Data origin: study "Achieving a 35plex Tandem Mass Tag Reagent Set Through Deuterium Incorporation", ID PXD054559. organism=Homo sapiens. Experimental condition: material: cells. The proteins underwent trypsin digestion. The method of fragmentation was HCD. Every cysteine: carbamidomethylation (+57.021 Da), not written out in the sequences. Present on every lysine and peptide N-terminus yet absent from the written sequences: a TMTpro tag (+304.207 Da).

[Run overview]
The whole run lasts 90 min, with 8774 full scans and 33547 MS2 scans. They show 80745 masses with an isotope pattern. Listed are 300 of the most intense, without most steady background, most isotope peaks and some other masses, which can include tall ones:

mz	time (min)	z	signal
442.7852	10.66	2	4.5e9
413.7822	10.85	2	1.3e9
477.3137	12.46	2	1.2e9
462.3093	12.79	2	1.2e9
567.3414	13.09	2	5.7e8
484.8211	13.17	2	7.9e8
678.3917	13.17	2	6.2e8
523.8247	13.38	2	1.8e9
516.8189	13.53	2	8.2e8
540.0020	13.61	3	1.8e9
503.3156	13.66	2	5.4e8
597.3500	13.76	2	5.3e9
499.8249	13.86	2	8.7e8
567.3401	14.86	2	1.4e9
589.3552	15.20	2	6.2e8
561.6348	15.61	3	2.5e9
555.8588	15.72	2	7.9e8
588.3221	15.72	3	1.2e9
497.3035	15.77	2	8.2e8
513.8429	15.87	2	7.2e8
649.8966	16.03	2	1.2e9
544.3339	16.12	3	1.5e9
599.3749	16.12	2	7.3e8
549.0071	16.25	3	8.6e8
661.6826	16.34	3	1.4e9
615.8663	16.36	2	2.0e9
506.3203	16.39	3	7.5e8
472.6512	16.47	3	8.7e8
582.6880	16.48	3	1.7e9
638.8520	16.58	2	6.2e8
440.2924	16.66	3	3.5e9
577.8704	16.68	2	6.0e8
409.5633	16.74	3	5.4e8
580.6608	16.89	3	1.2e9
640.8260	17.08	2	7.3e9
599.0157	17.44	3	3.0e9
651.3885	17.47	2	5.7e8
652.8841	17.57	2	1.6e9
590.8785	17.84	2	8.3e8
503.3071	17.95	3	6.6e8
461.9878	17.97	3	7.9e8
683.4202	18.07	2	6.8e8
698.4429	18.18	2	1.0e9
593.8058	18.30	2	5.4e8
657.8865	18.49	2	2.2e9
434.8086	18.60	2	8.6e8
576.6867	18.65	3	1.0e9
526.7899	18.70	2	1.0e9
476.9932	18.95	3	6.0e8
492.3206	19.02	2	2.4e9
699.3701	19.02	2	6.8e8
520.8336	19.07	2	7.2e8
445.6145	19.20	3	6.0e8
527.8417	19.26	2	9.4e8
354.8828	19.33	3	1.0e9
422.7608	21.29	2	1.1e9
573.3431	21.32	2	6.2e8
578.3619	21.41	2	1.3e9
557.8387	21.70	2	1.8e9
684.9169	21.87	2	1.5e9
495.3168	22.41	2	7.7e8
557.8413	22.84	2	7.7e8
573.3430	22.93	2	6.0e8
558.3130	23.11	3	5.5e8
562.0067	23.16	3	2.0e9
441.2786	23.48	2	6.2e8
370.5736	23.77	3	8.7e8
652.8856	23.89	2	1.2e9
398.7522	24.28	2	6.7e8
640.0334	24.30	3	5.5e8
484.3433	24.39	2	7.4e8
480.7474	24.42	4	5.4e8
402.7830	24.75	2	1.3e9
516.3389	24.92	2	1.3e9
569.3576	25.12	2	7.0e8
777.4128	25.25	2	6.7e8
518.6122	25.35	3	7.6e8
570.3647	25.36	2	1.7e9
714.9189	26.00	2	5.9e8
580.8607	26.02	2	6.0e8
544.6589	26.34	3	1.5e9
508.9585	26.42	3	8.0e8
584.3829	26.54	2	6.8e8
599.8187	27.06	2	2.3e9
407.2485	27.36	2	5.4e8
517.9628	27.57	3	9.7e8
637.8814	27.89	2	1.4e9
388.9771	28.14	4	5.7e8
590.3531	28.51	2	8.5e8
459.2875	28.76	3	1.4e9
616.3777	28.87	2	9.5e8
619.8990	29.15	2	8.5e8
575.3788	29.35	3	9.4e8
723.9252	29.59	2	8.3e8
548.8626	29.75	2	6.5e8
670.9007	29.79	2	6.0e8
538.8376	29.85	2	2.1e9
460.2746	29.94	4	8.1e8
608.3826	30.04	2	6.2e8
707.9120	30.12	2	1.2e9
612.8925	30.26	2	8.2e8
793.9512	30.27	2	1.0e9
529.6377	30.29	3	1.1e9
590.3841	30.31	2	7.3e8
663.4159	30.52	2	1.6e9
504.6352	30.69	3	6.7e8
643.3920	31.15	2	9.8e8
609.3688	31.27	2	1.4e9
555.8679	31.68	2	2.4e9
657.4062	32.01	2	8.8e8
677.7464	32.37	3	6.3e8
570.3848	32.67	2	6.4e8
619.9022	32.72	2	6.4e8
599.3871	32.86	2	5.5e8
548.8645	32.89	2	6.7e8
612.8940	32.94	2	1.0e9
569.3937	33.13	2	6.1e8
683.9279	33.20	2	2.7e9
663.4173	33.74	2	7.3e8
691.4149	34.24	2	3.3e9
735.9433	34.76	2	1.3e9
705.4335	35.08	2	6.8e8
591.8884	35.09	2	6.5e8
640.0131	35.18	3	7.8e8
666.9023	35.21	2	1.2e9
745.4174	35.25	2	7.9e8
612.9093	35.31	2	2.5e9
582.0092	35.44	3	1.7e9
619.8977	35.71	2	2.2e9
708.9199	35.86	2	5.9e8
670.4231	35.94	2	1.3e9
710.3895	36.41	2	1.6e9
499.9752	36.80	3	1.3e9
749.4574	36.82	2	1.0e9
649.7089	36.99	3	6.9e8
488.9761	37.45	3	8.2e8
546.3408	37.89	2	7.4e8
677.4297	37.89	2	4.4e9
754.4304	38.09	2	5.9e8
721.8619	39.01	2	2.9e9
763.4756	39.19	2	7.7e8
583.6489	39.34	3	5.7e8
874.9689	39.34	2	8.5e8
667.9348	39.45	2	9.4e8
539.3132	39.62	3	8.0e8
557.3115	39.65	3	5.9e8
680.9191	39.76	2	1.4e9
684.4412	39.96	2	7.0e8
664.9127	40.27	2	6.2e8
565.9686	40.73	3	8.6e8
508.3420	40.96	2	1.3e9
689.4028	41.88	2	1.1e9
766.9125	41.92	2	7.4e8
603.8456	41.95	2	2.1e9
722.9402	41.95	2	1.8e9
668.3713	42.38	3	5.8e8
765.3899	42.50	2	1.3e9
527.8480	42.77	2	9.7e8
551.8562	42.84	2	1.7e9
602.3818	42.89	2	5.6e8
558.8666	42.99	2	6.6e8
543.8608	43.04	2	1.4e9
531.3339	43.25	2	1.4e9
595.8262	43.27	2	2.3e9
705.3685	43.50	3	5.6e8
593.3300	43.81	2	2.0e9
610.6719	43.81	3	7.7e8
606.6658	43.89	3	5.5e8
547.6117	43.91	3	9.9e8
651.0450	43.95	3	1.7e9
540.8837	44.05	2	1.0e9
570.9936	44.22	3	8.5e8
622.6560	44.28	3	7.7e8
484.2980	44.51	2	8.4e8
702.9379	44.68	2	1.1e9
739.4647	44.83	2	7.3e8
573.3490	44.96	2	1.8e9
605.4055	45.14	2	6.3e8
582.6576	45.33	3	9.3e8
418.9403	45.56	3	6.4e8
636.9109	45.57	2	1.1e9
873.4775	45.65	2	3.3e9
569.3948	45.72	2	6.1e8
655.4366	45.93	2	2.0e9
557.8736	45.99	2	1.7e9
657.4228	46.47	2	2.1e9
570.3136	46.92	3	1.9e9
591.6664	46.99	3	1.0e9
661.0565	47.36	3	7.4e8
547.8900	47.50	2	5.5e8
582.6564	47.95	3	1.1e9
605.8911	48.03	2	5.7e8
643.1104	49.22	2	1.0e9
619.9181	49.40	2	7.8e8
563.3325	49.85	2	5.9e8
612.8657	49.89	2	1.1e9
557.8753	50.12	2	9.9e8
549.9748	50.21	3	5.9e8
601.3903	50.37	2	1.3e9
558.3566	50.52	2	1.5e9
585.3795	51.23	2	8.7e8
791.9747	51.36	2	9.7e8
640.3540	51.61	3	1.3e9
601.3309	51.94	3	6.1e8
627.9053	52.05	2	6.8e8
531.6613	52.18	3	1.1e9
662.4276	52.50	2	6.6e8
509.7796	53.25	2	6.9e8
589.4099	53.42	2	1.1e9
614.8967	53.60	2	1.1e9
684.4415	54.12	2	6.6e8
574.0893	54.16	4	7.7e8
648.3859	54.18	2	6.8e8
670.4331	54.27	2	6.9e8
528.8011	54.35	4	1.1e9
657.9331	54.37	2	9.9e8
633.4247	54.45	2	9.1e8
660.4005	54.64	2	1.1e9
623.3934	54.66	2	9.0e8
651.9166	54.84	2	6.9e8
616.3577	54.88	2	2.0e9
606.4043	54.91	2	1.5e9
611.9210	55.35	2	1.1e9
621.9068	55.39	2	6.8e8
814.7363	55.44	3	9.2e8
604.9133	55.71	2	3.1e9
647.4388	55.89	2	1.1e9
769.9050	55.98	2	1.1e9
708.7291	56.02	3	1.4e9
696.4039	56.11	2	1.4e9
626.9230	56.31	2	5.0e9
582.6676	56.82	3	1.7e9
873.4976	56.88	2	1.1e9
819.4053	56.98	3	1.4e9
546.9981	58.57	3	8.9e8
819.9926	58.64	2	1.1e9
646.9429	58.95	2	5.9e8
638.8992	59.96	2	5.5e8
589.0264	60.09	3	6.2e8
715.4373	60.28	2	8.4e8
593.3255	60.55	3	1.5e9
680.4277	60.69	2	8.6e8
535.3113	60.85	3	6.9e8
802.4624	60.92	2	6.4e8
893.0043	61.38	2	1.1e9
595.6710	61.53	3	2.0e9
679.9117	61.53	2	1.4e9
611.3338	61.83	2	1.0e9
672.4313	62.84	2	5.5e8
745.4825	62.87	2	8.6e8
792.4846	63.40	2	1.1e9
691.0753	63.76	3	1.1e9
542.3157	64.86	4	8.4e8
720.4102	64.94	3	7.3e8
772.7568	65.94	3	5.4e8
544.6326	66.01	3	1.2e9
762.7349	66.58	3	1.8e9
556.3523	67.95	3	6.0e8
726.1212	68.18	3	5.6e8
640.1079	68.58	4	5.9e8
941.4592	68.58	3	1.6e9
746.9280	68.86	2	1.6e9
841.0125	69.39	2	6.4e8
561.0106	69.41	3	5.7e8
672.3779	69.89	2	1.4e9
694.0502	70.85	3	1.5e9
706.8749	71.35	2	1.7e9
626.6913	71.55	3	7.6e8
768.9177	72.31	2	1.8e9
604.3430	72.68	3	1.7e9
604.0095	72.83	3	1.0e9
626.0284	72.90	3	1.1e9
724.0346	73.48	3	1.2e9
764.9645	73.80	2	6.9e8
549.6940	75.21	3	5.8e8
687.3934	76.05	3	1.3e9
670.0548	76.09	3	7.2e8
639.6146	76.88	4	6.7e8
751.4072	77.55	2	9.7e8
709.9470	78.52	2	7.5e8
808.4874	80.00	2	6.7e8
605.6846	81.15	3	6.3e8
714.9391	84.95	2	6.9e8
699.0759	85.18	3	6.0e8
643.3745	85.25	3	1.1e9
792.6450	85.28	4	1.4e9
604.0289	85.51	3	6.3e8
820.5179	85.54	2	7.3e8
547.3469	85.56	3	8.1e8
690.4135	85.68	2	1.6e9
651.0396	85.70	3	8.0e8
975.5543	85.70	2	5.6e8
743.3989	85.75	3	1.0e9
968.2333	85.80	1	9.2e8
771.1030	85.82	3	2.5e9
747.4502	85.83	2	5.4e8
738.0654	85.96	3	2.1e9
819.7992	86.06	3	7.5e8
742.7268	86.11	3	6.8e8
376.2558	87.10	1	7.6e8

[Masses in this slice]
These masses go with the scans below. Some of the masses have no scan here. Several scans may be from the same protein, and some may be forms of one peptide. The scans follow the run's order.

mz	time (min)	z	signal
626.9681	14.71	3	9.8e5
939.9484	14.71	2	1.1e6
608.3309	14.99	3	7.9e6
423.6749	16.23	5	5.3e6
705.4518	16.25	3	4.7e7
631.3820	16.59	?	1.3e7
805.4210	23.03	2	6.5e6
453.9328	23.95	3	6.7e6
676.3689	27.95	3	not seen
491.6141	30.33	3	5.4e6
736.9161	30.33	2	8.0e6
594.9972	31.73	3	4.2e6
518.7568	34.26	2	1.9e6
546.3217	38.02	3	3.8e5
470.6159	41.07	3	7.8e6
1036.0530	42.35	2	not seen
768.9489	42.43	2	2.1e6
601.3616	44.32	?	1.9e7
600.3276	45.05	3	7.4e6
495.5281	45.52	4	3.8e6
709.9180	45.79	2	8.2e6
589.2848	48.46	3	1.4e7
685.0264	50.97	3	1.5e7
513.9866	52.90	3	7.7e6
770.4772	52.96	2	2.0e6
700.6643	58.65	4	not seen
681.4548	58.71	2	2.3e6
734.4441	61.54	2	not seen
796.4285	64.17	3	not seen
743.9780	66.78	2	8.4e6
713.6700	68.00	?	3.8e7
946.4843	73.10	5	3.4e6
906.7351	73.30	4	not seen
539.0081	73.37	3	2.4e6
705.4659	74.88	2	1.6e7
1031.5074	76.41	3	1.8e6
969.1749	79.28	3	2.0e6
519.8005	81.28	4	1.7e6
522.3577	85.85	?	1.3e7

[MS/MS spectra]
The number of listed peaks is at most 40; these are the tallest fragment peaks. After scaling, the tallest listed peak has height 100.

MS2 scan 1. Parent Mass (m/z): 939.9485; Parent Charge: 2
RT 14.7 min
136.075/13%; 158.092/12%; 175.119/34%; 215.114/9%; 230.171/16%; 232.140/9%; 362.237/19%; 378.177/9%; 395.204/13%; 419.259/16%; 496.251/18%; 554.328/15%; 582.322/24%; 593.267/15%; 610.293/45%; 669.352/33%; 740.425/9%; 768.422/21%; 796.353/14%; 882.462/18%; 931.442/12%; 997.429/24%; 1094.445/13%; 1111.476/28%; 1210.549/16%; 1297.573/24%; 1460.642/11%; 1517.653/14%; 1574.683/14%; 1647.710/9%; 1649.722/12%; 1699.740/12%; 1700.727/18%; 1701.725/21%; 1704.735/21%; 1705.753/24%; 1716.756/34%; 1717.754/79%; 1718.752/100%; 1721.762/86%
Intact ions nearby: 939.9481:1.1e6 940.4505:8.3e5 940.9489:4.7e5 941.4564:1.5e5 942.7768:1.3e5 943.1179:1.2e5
Candidate: GGYSVNGGSGENTYGR 99%
Fragment assignments: 610.29 y5 | 175.12 y1 | 669.35 b4 | 1111.48 y11 | 1297.57 y13 | 997.43 y10 | 582.32 b3 | 768.42 b5 | 362.24 b1 | 496.25 y4 | 882.46 b6 | 1210.55 y12 | 419.26 b2 | 593.27 y5-NH3 | 554.33 a3 | 796.35 y7 | 1517.65 y15 | 136.08 immonium Y | 395.20 y3 | 1094.45 y11-NH3 | 158.09 y1-NH3 | 931.44 precursor-NH3^2 | 1460.64 y14 | 378.18 y3-NH3 | 215.11 y2-NH3 | 740.43 a5 | 232.14 y2

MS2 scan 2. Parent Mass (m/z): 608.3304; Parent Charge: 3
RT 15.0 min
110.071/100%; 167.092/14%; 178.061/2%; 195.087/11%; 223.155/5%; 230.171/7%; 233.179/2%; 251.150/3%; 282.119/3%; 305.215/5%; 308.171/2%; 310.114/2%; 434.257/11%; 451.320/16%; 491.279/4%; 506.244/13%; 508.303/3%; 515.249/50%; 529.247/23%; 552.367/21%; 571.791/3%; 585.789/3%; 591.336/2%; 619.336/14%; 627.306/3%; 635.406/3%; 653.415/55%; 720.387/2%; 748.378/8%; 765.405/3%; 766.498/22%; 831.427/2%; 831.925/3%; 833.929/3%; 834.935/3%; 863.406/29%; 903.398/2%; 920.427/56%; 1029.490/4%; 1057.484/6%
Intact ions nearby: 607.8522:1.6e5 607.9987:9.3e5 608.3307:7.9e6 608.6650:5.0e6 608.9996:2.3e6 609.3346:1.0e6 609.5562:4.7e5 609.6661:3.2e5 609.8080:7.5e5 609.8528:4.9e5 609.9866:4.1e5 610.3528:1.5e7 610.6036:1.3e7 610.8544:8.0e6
Candidate: EGQEN(+0.98)GHITTK 99%
Fragment assignments: 110.07 immonium H | 920.43 b6 | 653.42 y3 | 863.41 b5 | 529.25 b7^2 | 766.50 y4 | 552.37 y2 | 451.32 y1 | 167.09 internal-GH-CO | 619.34 b3 | 434.26 b1 | 195.09 internal-GH | 748.38 b4 | 1057.48 b7 | 305.22 tag ion | 223.16 internal-HI-CO | 491.28 b2 | 1029.49 a7 | 585.79 b8^2 | 627.31 b9-H2O^2 | 251.15 internal-HI | 635.41 y3-H2O | 308.17 internal-GHI | 591.34 a3 | 903.40 b6-NH3 | 310.11 internal-N(+0.98)GH | 720.39 a4

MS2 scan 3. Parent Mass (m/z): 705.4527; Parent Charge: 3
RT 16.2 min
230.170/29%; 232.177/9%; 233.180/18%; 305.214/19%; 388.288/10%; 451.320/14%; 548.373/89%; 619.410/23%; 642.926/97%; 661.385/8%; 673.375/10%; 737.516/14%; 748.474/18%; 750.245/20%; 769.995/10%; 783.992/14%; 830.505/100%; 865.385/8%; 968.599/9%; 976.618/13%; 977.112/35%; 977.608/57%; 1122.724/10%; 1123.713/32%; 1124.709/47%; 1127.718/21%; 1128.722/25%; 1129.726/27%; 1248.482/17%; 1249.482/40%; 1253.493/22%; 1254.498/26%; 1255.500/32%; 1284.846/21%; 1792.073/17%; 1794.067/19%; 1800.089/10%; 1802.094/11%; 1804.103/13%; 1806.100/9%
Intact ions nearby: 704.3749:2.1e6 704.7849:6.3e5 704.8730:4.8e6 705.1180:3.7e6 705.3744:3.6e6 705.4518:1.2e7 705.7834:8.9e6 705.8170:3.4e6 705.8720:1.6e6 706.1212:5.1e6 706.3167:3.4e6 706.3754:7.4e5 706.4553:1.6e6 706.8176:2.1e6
Candidate: KKDPNAPK 99%
Fragment assignments: 830.51 y5 | 642.93 b3^2 | 548.37 y2 | 619.41 y3 | 1284.85 b3 | 305.21 tag ion | 748.47 b5^2 | 737.52 b1 | 451.32 y1 | 783.99 b6^2

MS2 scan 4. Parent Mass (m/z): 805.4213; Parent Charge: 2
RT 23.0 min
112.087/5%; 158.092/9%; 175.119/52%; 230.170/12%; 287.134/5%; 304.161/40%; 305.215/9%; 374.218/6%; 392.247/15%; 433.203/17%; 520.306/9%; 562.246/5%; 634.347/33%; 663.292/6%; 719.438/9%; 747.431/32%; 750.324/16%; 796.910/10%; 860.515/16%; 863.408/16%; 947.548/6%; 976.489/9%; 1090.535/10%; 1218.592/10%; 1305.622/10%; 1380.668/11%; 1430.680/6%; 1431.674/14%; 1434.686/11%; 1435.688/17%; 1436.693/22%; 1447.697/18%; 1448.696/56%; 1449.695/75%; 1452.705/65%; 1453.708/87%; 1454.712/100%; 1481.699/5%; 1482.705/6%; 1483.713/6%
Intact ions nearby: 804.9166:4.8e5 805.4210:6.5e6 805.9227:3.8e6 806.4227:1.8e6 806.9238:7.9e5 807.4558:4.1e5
Candidate: SQNILSTEEER 99%
Fragment assignments: 175.12 y1 | 304.16 y2 | 634.35 b3 | 747.43 b4 | 433.20 y3 | 860.52 b5 | 863.41 y7 | 750.32 y6 | 392.25 b1 | 796.91 precursor-NH3^2 | 1218.59 y10 | 1090.54 y9 | 976.49 y8 | 719.44 a4 | 305.22 tag ion | 520.31 b2 | 158.09 y1-NH3 | 663.29 y5 | 947.55 b6 | 112.09 immonium R-NH3 | 562.25 y4 | 287.13 y2-NH3

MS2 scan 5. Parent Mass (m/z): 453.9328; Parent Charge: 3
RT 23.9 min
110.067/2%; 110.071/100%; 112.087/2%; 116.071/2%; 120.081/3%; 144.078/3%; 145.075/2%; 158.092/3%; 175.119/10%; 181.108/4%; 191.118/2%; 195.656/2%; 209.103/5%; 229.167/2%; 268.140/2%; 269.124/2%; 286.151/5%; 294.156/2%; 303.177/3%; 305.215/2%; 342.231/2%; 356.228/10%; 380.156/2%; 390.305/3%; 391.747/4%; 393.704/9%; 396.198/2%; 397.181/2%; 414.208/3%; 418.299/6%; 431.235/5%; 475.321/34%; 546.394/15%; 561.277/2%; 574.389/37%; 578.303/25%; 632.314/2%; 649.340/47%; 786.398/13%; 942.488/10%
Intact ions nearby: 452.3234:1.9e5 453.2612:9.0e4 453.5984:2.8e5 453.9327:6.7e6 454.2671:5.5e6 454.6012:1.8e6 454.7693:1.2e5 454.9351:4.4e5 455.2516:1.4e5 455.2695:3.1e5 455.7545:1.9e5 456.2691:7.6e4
Candidate: IGVHAFQQR 99%
Fragment assignments: 110.07 immonium H | 649.34 y5 | 574.39 b3 | 475.32 b2 | 578.30 y4 | 546.39 a3 | 786.40 y6 | 942.49 y8 | 356.23 b4^2 | 175.12 y1 | 393.70 y6^2 | 418.30 b1 | 209.10 internal-HA | 431.24 y3 | 286.15 y2-NH3 | 181.11 internal-HA-CO | 391.75 b5^2 | 120.08 immonium F | 158.09 y1-NH3 | 303.18 y2 | 390.31 a1 | 414.21 y3-NH3 | 632.31 y5-NH3 | 561.28 y4-NH3 | 305.22 tag ion | 112.09 immonium R-NH3 | 294.16 internal-GVH

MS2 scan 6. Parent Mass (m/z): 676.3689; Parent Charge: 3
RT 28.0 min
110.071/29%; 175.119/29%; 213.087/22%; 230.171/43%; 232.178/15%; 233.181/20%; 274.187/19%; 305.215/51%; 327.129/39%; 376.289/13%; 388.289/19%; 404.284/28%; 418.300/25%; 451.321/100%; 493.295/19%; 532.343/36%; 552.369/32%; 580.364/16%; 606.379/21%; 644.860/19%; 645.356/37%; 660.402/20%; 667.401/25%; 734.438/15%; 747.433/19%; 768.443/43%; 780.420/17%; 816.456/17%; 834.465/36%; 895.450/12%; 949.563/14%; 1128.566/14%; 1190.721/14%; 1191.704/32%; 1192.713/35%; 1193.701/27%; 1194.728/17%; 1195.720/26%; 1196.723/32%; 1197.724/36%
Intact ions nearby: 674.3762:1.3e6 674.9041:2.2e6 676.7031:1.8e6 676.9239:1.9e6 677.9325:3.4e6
Candidate: LNQSSPDNVTDTK 99%
Fragment assignments: 451.32 y1 | 305.22 tag ion | 768.44 y4 | 327.13 internal-PDN | 532.34 b2 | 834.47 b5 | 552.37 y2 | 667.40 y3 | 418.30 b1 | 660.40 b3 | 747.43 b4 | 816.46 b5-H2O

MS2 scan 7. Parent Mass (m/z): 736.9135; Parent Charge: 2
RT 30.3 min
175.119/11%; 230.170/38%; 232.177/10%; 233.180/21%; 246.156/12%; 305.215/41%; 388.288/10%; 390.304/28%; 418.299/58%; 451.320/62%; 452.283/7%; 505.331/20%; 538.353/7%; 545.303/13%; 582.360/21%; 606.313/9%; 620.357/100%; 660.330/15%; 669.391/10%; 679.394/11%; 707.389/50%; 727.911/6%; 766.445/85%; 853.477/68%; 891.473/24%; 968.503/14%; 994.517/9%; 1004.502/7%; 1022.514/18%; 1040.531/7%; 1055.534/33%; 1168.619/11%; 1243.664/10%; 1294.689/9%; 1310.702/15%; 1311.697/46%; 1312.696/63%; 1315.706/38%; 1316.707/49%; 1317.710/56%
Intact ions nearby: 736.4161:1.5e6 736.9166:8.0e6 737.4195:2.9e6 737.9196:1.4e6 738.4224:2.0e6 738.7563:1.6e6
Candidate: LSDSPSMK 90%
Fragment assignments: 620.36 b3 | 766.45 y4 | 853.48 y5 | 451.32 y1 | 418.30 b1 | 707.39 b4 | 305.22 tag ion | 1055.53 y7 | 390.30 a1 | 891.47 b6 | 582.36 y2 | 505.33 b2 | 1022.51 b7 | 968.50 y6 | 679.39 a4 | 669.39 y3 | 994.52 a7 | 1004.50 b7-H2O | 727.91 precursor-H2O^2

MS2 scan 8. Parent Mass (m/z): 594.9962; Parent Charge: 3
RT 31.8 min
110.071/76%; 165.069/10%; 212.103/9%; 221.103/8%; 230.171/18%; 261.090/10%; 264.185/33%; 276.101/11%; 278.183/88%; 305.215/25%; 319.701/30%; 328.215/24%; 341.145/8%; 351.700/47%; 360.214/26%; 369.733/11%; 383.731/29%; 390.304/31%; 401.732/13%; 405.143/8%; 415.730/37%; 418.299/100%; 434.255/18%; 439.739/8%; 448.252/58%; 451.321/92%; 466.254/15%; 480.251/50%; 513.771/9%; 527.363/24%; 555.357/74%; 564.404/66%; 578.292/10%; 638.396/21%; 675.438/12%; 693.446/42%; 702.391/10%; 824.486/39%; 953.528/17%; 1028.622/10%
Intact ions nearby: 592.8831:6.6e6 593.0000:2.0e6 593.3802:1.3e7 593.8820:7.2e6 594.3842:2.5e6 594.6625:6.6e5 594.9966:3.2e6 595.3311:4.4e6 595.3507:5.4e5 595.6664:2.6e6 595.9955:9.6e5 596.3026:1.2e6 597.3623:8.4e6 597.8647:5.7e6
Candidate: IHM(+15.99)QEMELK 99%
Fragment assignments: 418.30 b1 | 451.32 y1 | 278.18 b2^2 | 110.07 immonium H | 555.36 b2 | 564.40 y2 | 480.25 b5^2 | 351.70 b3^2 | 693.45 y3 | 824.49 y4 | 415.73 b4^2 | 390.30 a1 | 305.22 tag ion | 527.36 a2 | 638.40 b3-CH4SO | 953.53 y5 | 675.44 y3-H2O | 276.10 internal-M(+15.99)Q | 261.09 internal-EM | 702.39 b3 | 405.14 internal-M(+15.99)QE

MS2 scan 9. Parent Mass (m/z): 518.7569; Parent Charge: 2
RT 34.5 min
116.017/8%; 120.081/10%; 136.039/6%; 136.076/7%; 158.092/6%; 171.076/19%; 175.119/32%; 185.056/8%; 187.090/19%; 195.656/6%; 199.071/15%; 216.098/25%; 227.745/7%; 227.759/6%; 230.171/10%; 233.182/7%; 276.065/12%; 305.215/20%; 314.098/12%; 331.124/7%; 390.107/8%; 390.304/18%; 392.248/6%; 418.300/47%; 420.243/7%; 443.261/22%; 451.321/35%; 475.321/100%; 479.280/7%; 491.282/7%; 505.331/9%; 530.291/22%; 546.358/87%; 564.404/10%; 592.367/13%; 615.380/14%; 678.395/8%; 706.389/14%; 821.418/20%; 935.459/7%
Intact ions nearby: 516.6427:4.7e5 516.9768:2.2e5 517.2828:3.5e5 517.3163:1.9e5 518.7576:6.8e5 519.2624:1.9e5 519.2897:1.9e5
Candidate: unknown

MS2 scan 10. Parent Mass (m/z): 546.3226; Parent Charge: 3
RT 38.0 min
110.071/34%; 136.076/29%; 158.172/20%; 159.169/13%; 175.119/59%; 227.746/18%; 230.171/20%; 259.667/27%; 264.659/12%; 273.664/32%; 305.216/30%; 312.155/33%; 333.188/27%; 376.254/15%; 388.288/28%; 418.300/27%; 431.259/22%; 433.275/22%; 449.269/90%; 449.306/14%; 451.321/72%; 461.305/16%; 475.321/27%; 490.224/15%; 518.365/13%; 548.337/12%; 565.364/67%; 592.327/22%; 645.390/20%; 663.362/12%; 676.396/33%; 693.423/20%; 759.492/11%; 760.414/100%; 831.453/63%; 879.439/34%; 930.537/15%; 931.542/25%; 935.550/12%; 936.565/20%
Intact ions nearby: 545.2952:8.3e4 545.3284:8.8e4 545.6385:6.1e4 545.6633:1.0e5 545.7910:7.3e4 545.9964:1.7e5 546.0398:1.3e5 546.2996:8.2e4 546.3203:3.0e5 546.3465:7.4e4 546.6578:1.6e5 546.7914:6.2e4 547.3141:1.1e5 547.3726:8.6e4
Candidate: GSPVN(+0.98)ALQNK 99%
Fragment assignments: 760.41 b5 | 449.27 b2 | 451.32 y1 | 565.36 y2 | 831.45 b6 | 312.16 internal-PVN(+0.98) | 676.40 y3-NH3 | 305.22 tag ion | 431.26 b2-H2O | 693.42 y3 | 645.39 b4 | 548.34 y2-NH3

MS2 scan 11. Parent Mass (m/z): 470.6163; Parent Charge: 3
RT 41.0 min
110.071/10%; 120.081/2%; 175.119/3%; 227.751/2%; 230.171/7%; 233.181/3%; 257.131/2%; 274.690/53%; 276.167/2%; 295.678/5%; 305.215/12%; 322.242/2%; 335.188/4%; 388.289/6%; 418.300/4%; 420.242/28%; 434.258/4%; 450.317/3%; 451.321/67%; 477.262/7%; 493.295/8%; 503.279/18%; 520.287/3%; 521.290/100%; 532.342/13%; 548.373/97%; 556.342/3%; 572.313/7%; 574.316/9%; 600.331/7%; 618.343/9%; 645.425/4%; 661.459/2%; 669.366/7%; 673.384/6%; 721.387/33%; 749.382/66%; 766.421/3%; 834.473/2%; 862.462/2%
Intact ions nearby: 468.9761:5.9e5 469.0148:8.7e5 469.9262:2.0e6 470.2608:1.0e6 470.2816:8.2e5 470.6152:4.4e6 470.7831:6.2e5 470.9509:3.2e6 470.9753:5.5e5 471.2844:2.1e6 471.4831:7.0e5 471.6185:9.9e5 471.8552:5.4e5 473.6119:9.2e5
Candidate: DTPMLPK 98%
Fragment assignments: 521.29 b2 | 548.37 y2 | 451.32 y1 | 749.38 b4 | 274.69 y2^2 | 721.39 a4 | 420.24 b1 | 503.28 b2-H2O | 305.22 tag ion | 618.34 b3 | 493.30 a2 | 600.33 b3-H2O | 834.47 a5 | 862.46 b5 | 661.46 y3

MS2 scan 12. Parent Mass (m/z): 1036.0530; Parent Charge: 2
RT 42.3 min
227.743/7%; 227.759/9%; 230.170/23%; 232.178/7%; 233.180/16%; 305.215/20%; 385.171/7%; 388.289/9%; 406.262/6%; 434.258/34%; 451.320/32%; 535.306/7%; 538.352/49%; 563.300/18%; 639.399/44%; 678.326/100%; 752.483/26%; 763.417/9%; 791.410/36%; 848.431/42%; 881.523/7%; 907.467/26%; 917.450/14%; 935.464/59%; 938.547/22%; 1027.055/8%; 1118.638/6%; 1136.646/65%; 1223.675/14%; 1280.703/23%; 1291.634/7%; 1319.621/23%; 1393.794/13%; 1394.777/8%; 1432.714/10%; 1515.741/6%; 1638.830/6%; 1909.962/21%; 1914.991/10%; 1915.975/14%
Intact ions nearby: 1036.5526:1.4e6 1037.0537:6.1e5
Candidate: EEDLGSPTGELTSK 99%
Fragment assignments: 678.33 b3 | 1136.65 y8 | 935.46 b6 | 538.35 y2 | 639.40 y3 | 848.43 b5 | 791.41 b4 | 434.26 b1 | 451.32 y1 | 907.47 a6 | 752.48 y4 | 1319.62 b10 | 1280.70 y10 | 938.55 y6 | 305.22 tag ion | 563.30 b2 | 917.45 b6-H2O | 1223.68 y9 | 1393.79 y11 | 1432.71 b11 | 763.42 a4 | 1027.06 precursor-H2O^2 | 385.17 internal-PTGE | 881.52 y5 | 1291.63 a10 | 535.31 a2 | 406.26 a1 | 1118.64 y8-H2O | 1515.74 b12-H2O

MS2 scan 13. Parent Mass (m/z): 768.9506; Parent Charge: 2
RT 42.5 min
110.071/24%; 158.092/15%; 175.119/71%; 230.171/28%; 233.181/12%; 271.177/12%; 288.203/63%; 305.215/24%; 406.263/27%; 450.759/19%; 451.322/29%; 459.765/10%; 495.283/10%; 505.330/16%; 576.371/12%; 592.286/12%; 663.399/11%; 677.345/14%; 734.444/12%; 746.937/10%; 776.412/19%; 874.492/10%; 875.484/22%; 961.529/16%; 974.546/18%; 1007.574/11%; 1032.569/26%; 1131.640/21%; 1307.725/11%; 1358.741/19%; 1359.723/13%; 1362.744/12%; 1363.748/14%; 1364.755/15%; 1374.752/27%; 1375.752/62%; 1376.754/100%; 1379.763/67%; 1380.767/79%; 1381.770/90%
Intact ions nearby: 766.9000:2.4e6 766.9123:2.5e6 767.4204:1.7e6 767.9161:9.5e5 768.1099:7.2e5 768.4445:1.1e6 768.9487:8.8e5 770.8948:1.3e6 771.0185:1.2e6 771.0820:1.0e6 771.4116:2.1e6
Candidate: TVASATTAIEIR 99%
Fragment assignments: 175.12 y1 | 288.20 y2 | 406.26 b1 | 1032.57 y10 | 305.22 tag ion | 1131.64 y11 | 961.53 y9 | 505.33 b2 | 158.09 y1-NH3 | 576.37 b3 | 734.44 b5 | 271.18 y2-NH3 | 1007.57 b8 | 663.40 b4 | 874.49 y8

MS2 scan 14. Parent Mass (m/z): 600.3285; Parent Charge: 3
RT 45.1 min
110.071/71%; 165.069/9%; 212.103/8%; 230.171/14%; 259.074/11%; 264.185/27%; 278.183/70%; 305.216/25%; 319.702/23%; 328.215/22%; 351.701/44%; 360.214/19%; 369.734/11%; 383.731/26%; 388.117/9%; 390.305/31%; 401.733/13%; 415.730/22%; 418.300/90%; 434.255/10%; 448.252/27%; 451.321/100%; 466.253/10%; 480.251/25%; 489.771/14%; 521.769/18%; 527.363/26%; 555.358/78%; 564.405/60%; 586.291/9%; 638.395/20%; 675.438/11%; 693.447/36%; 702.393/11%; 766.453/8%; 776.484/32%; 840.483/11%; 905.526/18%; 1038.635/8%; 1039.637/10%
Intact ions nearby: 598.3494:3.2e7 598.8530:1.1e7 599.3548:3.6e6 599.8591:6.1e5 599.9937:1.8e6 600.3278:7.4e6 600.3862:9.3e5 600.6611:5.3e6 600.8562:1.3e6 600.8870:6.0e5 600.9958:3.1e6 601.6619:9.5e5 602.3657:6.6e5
Against scan 8, this peptide measures about 16.00 Da heavier. Shared peaks include that scan's b2^2, b3, b3^2, b4^2, b5^2, y1, y2 and y3. Moved by the same mass: scan 8's y4 to 840.48.
Candidate: IHM(+15.99)QEM(+15.99)ELK 99%
Fragment assignments: 451.32 y1 | 418.30 b1 | 555.36 b2 | 110.07 immonium H | 278.18 b2^2 | 564.41 y2 | 351.70 b3^2 | 693.45 y3 | 776.48 y4-CH4SO | 390.31 a1 | 527.36 a2 | 305.22 tag ion | 480.25 b5^2 | 415.73 b4^2 | 638.40 b3-CH4SO | 905.53 y5-CH4SO | 675.44 y3-H2O | 702.39 b3 | 840.48 y4 | 766.45 b4-CH4SO

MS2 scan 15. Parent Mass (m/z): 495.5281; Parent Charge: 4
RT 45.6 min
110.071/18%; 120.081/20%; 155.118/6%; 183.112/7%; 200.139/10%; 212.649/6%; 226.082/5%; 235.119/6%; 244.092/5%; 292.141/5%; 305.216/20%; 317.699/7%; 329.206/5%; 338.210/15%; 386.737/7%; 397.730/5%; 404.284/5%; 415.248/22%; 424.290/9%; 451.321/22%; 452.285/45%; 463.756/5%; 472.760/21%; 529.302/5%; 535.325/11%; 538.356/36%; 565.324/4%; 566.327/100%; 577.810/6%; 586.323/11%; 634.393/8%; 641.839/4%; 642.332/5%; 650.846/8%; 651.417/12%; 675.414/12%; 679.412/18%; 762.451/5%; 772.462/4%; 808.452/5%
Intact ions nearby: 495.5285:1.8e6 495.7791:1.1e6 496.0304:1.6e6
Candidate: FNIENIDGPHSK 99%
Fragment assignments: 566.33 b2 | 452.29 b1 | 538.36 y2 | 451.32 y1 | 415.25 y5^2 | 472.76 y6^2 | 120.08 immonium F | 305.22 tag ion | 110.07 immonium H | 679.41 b3 | 338.21 y3^2 | 651.42 a3 | 675.41 y3 | 586.32 y8^2 | 424.29 a1 | 650.85 y9^2 | 386.74 y4^2 | 235.12 internal-PH | 577.81 y8-NH3^2 | 529.30 y7^2 | 329.21 y3-H2O^2 | 463.76 y6-H2O^2 | 808.45 b4 | 292.14 internal-GPH | 642.33 y9-NH3^2 | 244.09 internal-EN | 226.08 internal-EN-H2O | 641.84 y9-H2O^2 | 772.46 y4

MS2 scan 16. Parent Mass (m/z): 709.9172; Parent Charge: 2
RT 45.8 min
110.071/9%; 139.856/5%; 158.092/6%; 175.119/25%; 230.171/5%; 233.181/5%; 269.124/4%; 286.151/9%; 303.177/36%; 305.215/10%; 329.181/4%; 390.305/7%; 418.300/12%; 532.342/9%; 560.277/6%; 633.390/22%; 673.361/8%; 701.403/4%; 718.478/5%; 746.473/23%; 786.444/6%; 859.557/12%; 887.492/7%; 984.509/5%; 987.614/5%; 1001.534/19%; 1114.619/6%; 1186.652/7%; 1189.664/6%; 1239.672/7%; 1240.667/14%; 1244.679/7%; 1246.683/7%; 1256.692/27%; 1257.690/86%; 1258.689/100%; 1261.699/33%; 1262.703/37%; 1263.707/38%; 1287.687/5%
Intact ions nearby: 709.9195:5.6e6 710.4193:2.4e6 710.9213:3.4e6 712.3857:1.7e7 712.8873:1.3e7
Candidate: LNTILQEQR 99%
Fragment assignments: 303.18 y2 | 175.12 y1 | 746.47 b4 | 633.39 b3 | 1001.53 y8 | 418.30 b1 | 859.56 b5 | 305.22 tag ion | 532.34 b2 | 286.15 y2-NH3 | 673.36 y5 | 887.49 y7 | 390.31 a1 | 786.44 y6 | 158.09 y1-NH3 | 560.28 y4 | 987.61 b6 | 718.48 a4 | 984.51 y8-NH3 | 329.18 internal-NTI | 701.40 precursor-NH3^2

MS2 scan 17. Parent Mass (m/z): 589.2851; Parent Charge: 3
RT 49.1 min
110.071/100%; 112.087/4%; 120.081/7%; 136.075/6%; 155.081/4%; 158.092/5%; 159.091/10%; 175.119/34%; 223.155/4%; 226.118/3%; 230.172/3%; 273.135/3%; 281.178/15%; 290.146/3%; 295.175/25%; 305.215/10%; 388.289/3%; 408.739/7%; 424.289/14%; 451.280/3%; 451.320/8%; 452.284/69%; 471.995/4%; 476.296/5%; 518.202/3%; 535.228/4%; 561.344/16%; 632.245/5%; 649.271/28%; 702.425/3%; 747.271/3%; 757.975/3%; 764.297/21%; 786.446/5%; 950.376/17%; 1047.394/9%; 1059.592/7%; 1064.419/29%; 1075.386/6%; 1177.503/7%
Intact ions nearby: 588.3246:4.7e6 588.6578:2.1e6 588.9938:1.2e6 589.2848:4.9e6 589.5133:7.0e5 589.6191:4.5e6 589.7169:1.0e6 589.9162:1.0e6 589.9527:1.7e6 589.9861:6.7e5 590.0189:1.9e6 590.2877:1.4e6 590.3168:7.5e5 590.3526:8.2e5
Candidate: FHINWDNNMDR 99%
Fragment assignments: 110.07 immonium H | 452.28 b1 | 175.12 y1 | 1064.42 y8 | 649.27 y5 | 295.18 b2^2 | 764.30 y6 | 950.38 y7 | 561.34 a2 | 424.29 a1 | 159.09 immonium W | 305.22 tag ion | 1047.39 y8-NH3 | 1177.50 y9 | 408.74 b4^2 | 120.08 immonium F | 632.25 y5-NH3 | 158.09 y1-NH3 | 535.23 y4 | 112.09 immonium R-NH3 | 290.15 y2 | 702.43 b3 | 747.27 y6-NH3 | 518.20 y4-NH3

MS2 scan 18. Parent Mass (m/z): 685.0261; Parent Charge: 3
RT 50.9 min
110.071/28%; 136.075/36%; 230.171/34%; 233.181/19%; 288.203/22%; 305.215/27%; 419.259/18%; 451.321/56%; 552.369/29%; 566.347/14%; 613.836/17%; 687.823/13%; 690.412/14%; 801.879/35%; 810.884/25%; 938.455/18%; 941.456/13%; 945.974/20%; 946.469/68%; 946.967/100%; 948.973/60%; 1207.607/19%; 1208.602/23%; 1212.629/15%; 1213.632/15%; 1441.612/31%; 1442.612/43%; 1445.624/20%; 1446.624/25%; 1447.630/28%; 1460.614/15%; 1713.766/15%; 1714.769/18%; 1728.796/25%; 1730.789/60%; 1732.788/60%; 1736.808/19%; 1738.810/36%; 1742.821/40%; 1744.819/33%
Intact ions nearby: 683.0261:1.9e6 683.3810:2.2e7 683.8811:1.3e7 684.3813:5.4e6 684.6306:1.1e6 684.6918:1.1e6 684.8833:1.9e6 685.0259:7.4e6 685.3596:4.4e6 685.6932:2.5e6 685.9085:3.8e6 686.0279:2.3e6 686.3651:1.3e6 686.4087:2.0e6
Candidate: NQSFCPTVNLDK, carrying a sodium ion in place of a proton (+21.982 Da) at an undetermined site 30% / none of these 70%
Fragment assignments: 451.32 y1 | 305.22 tag ion | 419.26 b1 | 941.46 b5

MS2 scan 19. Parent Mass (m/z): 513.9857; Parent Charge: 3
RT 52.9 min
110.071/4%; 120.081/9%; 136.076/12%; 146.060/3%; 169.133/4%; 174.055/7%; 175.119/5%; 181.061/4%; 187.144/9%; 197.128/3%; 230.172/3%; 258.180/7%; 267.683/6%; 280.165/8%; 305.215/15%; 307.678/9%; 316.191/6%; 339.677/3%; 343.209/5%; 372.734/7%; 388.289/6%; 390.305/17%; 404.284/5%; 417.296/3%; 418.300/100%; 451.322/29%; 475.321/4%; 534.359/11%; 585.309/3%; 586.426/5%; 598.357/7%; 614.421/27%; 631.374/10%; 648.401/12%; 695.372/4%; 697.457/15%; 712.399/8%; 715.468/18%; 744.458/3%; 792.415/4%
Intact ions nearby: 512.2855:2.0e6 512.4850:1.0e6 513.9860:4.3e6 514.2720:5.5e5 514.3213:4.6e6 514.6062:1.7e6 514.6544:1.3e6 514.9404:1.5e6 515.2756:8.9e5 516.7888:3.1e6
Candidate: IPVTLNM(+15.99)K 99%
Fragment assignments: 418.30 b1 | 451.32 y1 | 614.42 b3 | 715.47 b4 | 390.31 a1 | 305.22 tag ion | 697.46 b4-H2O | 648.40 y3-CH4SO | 534.36 y2-CH4SO | 712.40 y3 | 598.36 y2 | 586.43 a3 | 169.13 internal-PV-CO | 695.37 y3-NH3 | 197.13 internal-PV

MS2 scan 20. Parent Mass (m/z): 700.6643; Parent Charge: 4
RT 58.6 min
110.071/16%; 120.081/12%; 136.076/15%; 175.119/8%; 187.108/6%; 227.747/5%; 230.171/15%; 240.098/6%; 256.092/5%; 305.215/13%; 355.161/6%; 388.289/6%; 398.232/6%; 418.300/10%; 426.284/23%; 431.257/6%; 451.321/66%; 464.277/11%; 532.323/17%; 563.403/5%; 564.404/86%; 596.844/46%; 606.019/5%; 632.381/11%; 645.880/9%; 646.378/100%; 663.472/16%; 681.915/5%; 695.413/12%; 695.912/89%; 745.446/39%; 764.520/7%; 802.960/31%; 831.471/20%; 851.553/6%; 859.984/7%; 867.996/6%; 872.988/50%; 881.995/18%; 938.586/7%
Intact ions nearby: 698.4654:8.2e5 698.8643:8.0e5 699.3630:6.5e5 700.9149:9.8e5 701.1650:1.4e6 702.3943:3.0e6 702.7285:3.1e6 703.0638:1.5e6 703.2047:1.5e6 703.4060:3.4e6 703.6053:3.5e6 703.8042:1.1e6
Candidate: GGKPDEVVVDGTVSSTVLK 99%
Fragment assignments: 646.38 b7^2 | 695.91 b8^2 | 564.40 y2 | 451.32 y1 | 872.99 b12-H2O^2 | 596.84 b6^2 | 745.45 b9^2 | 802.96 b10^2 | 426.28 b3^2 | 831.47 b11^2 | 882.00 b12^2 | 532.32 b5^2 | 663.47 y3 | 305.22 tag ion | 764.52 y4 | 938.59 y6 | 851.55 b3 | 187.11 internal-VS

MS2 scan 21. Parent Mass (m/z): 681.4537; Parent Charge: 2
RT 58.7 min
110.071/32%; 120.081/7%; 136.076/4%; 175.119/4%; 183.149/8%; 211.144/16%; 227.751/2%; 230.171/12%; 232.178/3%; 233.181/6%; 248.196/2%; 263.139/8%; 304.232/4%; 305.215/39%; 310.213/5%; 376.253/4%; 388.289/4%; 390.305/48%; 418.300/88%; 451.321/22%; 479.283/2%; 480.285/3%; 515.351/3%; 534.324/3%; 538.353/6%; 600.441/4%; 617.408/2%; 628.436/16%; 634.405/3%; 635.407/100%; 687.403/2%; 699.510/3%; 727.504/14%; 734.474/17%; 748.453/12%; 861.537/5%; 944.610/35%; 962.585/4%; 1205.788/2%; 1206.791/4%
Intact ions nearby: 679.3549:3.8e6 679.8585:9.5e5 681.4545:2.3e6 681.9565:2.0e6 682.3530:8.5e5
Candidate: IPLVPSK 50% / LPLVPSK 50%
Fragment assignments, assuming the first: 635.41 y3 | 418.30 b1 | 390.31 a1 | 305.22 tag ion | 944.61 y6 | 451.32 y1 | 734.47 y4 | 628.44 b3 | 211.14 internal-PL | 727.50 b4 | 183.15 internal-PL-CO | 538.35 y2 | 310.21 internal-PLV | 600.44 a3 | 699.51 a4 | 515.35 b2

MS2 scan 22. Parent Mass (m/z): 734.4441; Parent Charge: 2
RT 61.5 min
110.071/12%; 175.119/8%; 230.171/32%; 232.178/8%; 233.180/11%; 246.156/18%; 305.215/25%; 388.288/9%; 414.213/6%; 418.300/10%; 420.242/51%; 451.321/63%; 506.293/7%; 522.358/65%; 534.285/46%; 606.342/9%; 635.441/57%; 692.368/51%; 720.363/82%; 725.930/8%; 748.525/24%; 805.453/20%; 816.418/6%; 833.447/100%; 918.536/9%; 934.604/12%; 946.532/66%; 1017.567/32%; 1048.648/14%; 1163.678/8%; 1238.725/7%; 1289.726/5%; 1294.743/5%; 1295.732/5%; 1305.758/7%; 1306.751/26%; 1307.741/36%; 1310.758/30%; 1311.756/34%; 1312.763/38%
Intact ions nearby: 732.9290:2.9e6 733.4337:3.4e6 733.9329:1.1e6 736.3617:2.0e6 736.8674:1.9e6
Candidate: DNWLLAK 99%
Fragment assignments: 833.45 b4 | 720.36 b3 | 946.53 b5 | 522.36 y2 | 451.32 y1 | 635.44 y3 | 420.24 b1 | 692.37 a3 | 534.29 b2 | 1017.57 b6 | 305.22 tag ion | 748.53 y4 | 805.45 a4 | 1048.65 y6 | 934.60 y5 | 918.54 a5 | 725.93 precursor-NH3^2 | 506.29 a2 | 816.42 b4-NH3 | 414.21 internal-NWL

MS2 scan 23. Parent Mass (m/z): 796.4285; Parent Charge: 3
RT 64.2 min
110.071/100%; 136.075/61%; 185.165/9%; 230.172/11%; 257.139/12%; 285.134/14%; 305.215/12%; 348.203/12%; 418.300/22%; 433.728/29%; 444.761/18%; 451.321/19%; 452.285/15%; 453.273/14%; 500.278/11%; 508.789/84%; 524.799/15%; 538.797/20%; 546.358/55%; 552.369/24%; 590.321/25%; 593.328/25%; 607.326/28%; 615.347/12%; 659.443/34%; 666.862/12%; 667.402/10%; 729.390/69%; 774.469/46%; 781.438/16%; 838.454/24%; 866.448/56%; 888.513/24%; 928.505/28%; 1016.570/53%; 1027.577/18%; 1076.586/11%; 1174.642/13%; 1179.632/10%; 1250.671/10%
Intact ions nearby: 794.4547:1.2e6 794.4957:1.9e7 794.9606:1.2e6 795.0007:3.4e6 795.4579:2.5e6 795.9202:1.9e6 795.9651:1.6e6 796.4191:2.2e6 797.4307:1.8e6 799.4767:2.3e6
Candidate: FYNHPLHFVFNDTK 99%
Fragment assignments: 110.07 immonium H | 729.39 b3 | 136.08 immonium Y | 866.45 b4 | 433.73 b4^2 | 928.51 y5 | 607.33 b7^2 | 838.45 a4 | 552.37 y2 | 538.80 b6^2 | 451.32 y1 | 1027.58 y6 | 781.44 y4 | 452.29 b1 | 285.13 internal-HF | 1174.64 y7 | 615.35 b2 | 305.22 tag ion | 257.14 internal-HF-CO | 348.20 internal-HPL | 1076.59 b6

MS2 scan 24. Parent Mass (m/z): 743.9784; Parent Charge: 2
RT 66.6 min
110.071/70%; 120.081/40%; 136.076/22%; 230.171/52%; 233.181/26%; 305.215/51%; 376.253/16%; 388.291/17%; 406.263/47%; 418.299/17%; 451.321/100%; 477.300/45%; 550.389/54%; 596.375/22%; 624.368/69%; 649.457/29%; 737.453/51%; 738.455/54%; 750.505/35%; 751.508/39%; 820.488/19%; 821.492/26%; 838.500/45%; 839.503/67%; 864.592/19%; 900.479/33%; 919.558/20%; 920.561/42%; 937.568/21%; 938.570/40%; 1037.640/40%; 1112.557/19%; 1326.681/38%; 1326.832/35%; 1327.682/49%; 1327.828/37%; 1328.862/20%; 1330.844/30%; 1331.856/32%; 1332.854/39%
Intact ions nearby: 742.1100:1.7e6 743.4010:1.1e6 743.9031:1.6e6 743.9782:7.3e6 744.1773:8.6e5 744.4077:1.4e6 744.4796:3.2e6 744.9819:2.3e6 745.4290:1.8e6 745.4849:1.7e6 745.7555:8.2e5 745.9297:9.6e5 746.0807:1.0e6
Candidate: TAFLTVVK 99%
Fragment assignments: 451.32 y1 | 624.37 b3 | 550.39 y2 | 737.45 b4 | 305.22 tag ion | 406.26 b1 | 838.50 b5 | 477.30 b2 | 120.08 immonium F | 750.51 y4 | 649.46 y3 | 596.38 a3 | 937.57 b6 | 919.56 b6-H2O | 820.49 b5-H2O

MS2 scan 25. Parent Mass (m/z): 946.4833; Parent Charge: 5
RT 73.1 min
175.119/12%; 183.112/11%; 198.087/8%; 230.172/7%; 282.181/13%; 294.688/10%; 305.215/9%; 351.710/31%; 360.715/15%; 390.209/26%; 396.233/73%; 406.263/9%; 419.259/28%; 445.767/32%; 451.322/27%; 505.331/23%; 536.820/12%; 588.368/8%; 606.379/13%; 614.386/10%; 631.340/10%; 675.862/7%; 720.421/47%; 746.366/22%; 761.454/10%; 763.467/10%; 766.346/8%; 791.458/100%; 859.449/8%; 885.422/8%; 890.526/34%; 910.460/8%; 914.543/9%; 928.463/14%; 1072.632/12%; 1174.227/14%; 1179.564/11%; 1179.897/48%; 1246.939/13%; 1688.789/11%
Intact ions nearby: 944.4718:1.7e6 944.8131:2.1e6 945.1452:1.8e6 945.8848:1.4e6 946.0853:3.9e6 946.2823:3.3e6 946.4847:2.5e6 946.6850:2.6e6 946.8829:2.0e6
Candidate: TASRACTLQGHTQACVGTTYHPVLPSVLATCSWGGDMK picked at isotope +1 55% / none of these 45%
Fragment assignments: 791.46 b5 | 396.23 b5^2 | 720.42 b4 | 351.71 b4-H2O^2 | 451.32 y1 | 360.72 b4^2 | 763.47 a5 | 406.26 b1 | 675.86 b10^2

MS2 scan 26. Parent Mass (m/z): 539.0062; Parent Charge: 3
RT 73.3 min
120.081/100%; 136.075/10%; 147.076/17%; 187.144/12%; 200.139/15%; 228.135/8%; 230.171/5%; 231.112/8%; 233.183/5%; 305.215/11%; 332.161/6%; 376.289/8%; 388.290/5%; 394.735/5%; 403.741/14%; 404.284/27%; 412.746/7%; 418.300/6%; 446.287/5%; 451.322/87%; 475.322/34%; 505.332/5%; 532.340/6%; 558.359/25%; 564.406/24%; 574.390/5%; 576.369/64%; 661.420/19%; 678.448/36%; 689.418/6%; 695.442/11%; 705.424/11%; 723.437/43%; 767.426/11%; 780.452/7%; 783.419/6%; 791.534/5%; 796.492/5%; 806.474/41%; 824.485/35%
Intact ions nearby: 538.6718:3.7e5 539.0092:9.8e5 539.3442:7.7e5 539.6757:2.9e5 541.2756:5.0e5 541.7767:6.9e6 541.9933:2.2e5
Candidate: VATFTINIK 99%
Fragment assignments: 120.08 immonium F | 451.32 y1 | 576.37 b3 | 723.44 b4 | 806.47 b5-H2O | 678.45 y3 | 824.49 b5 | 475.32 b2 | 404.28 b1 | 558.36 b3-H2O | 564.41 y2 | 661.42 y3-NH3 | 200.14 internal-IN-CO | 305.22 tag ion | 695.44 a4 | 705.42 b4-H2O | 376.29 a1 | 228.14 internal-IN | 796.49 a5 | 791.53 y4

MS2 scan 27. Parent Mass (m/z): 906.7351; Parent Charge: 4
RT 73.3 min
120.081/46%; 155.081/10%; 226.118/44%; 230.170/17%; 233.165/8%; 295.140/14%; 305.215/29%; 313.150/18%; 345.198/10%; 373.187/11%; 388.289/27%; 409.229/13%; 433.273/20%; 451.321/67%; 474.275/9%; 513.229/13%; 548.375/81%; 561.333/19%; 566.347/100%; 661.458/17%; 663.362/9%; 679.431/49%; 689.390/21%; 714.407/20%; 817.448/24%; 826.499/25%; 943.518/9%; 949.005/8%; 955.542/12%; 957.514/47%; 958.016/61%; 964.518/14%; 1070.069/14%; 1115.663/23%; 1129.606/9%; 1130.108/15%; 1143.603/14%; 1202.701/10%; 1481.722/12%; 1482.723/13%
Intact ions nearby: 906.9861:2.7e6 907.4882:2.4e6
Candidate: QQQQFSSLDDKPQFPGASAEFIDK 99%
Fragment assignments: 566.35 y2 | 451.32 y1 | 958.02 b11^2 iso1 | 679.43 y3 | 957.51 b11^2 | 120.08 immonium F | 226.12 internal-PQ | 305.22 tag ion | 826.50 y4 | 817.45 b4 | 689.39 b3 | 433.27 b1 | 561.33 b2 | 313.15 internal-PGAS | 1070.07 b13^2 | 964.52 b5 | 1143.60 b14^2 | 513.23 internal-PGASAE | 1482.72 b10 iso1 | 1481.72 b10 | 955.54 y5 | 373.19 internal-PQF | 155.08 internal-PG | 663.36 internal-DDK | 949.01 b11-NH3^2

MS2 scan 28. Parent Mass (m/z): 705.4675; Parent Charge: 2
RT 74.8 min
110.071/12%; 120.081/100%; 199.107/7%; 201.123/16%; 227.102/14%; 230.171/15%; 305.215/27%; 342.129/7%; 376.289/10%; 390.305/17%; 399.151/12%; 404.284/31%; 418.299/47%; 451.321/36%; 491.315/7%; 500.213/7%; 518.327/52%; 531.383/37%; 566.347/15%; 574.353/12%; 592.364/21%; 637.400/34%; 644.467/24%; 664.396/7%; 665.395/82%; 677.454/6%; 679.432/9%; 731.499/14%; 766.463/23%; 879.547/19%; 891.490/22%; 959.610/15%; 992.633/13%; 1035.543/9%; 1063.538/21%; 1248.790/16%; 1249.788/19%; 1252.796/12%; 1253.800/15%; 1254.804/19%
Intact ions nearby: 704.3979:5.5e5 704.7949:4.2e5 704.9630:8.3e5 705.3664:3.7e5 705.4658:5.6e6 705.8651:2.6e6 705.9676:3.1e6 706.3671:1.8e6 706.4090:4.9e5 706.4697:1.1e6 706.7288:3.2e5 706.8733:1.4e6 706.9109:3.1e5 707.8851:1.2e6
Candidate: LILSLDK 70% / ILLSLDK 15% / LLISLDK 15%
Fragment assignments, assuming the first: 418.30 b1 | 531.38 b2 | 451.32 y1 | 305.22 tag ion | 644.47 b3 | 766.46 y4 | 879.55 y5 | 390.31 a1 | 566.35 y2 | 959.61 b6 | 731.50 b4 | 992.63 y6 | 679.43 y3

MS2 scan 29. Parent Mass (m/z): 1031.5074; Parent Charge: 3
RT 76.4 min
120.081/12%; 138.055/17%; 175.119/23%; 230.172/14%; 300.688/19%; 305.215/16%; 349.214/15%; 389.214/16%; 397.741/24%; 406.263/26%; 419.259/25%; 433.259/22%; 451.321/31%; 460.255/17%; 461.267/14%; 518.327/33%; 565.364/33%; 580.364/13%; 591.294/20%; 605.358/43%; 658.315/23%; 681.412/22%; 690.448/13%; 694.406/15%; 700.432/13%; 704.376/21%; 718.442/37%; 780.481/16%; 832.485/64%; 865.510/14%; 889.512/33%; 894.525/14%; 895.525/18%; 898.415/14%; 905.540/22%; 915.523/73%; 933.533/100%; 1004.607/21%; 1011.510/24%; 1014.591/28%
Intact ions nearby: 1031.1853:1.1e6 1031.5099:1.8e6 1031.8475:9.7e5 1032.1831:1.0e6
Candidate: unassigned

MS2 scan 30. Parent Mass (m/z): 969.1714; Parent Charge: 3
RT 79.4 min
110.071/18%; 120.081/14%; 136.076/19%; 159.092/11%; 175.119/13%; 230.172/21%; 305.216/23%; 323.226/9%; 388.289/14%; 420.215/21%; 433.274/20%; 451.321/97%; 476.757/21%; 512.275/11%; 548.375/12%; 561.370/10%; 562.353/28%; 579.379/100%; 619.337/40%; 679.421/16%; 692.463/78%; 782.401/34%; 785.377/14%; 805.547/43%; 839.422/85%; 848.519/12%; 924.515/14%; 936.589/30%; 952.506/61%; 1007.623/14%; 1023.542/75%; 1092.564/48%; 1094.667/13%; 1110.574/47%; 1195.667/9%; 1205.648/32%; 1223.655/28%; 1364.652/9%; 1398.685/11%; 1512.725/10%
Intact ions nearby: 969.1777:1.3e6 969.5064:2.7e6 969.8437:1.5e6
Candidate: none found

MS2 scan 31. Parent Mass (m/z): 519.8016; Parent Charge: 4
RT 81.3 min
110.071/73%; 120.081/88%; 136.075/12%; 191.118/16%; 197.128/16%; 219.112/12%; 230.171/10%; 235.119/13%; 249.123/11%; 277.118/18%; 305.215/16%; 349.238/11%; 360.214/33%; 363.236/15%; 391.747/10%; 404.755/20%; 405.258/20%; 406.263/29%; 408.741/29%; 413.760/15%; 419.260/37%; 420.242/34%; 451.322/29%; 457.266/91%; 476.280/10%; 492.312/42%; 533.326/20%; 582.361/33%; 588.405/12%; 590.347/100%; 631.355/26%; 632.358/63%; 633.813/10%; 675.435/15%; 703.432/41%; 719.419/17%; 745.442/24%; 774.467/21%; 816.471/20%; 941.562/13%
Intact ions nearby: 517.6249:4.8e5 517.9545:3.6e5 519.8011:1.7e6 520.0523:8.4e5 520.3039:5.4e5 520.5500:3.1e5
Candidate: DLGLAFEIPPHMK 99%
Fragment assignments: 590.35 b3 | 457.27 y5^2 | 120.08 immonium F | 110.07 immonium H | 703.43 b4 | 420.24 b1 | 582.36 y2 | 360.21 y3^2 | 408.74 y4^2 | 451.32 y1 | 774.47 b5 | 533.33 b2 | 816.47 y4 | 277.12 internal-FE | 719.42 y3 | 305.22 tag ion | 191.12 internal-AF-CO | 675.44 a4 | 235.12 internal-PH | 219.11 internal-AF | 249.12 internal-FE-CO

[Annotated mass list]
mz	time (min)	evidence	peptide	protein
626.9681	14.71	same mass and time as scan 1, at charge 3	GGYSVNGGSGENTYGR	SMG1 (or a close relative)
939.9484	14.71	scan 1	GGYSVNGGSGENTYGR	SMG1 (or a close relative)
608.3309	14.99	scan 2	EGQEN(+0.98)GHITTK	IGF2R
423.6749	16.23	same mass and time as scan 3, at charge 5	KKDPNAPK	HMGB2 (or a close relative)
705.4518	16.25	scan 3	KKDPNAPK	HMGB2 (or a close relative)
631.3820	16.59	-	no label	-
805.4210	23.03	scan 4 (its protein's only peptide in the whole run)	SQNILSTEEER	SLC18B1 (rests on one peptide)
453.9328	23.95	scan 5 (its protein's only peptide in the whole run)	IGVHAFQQR	ISG15 (rests on one peptide)
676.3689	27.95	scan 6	LNQSSPDNVTDTK	CAMSAP2
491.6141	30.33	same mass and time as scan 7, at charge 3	LSDSPSMK	POLDIP3
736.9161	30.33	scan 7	LSDSPSMK	POLDIP3
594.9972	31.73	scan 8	IHM(+15.99)QEMELK	REPS1
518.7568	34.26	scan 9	no label	-
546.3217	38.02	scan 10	GSPVN(+0.98)ALQNK	THOC2
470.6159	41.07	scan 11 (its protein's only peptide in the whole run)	DTPMLPK	ATRX (rests on one peptide)
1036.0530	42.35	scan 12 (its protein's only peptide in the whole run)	EEDLGSPTGELTSK	SMG8 (rests on one peptide)
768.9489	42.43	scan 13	TVASATTAIEIR	REPS1
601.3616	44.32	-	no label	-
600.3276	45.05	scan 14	IHM(+15.99)QEM(+15.99)ELK	REPS1
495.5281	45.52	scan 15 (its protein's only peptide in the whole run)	FNIENIDGPHSK	NOPCHAP1 (rests on one peptide)
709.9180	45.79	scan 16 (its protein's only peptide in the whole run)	LNTILQEQR	TRIM13 (rests on one peptide)
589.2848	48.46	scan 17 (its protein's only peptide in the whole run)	FHINWDNNMDR	ASF1B (rests on one peptide)
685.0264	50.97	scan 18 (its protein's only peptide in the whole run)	NQSFCPTVNLDK and a sodium ion in place of a proton (+21.982 Da), position not fixed by the fragments (only a guess)	RPL27A, if the peptide is right (rests on one peptide)
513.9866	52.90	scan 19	IPVTLNM(+15.99)K	LYPLA2
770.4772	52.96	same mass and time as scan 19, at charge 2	IPVTLNM(+15.99)K	LYPLA2
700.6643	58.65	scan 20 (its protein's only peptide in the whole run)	GGKPDEVVVDGTVSSTVLK	COL14A1 (rests on one peptide)
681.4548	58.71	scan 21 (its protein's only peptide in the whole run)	IPLVPSK (I or L uncertain)	RFX5 (or a close relative) (rests on one peptide)
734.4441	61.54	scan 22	DNWLLAK	THOC2
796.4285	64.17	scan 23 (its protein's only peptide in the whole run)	FYNHPLHFVFNDTK	CNNM2 (or a close relative) (rests on one peptide)
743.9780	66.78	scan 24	TAFLTVVK	CAMSAP2
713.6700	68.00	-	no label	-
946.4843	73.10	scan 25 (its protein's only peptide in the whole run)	TASRACTLQGHTQACVGTTYHPVLPSVLATCSWGGDMK picked at isotope +1 (uncertain)	WDR25, if the peptide is right (rests on one peptide)
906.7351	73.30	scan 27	QQQQFSSLDDKPQFPGASAEFIDK	BCKDHA
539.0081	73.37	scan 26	VATFTINIK	TRAPPC9
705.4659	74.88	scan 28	LILSLDK (I or L uncertain)	RPP40 (or a close relative)
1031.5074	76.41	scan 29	no label	-
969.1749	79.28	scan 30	no label	-
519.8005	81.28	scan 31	DLGLAFEIPPHMK	DDX1
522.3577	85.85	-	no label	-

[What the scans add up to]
- Scans 6 and 24: 2 peptides of Calmodulin-regulated spectrin-associated protein 2 (CAMSAP2, Q08AD1). These scans cover residues 595-607 and 796-803 of its 1489 residues.
- Scans 8, 13 and 14: 2 peptides of RalBP1-associated Eps domain-containing protein 1 (REPS1, Q96D71). These scans cover residues 258-269 and 463-471 of its 796 residues.
- Scans 10 and 22: 2 peptides of THO complex subunit 2 (THOC2, Q8NI27). These scans cover residues 406-415 and 961-967 of its 1593 residues.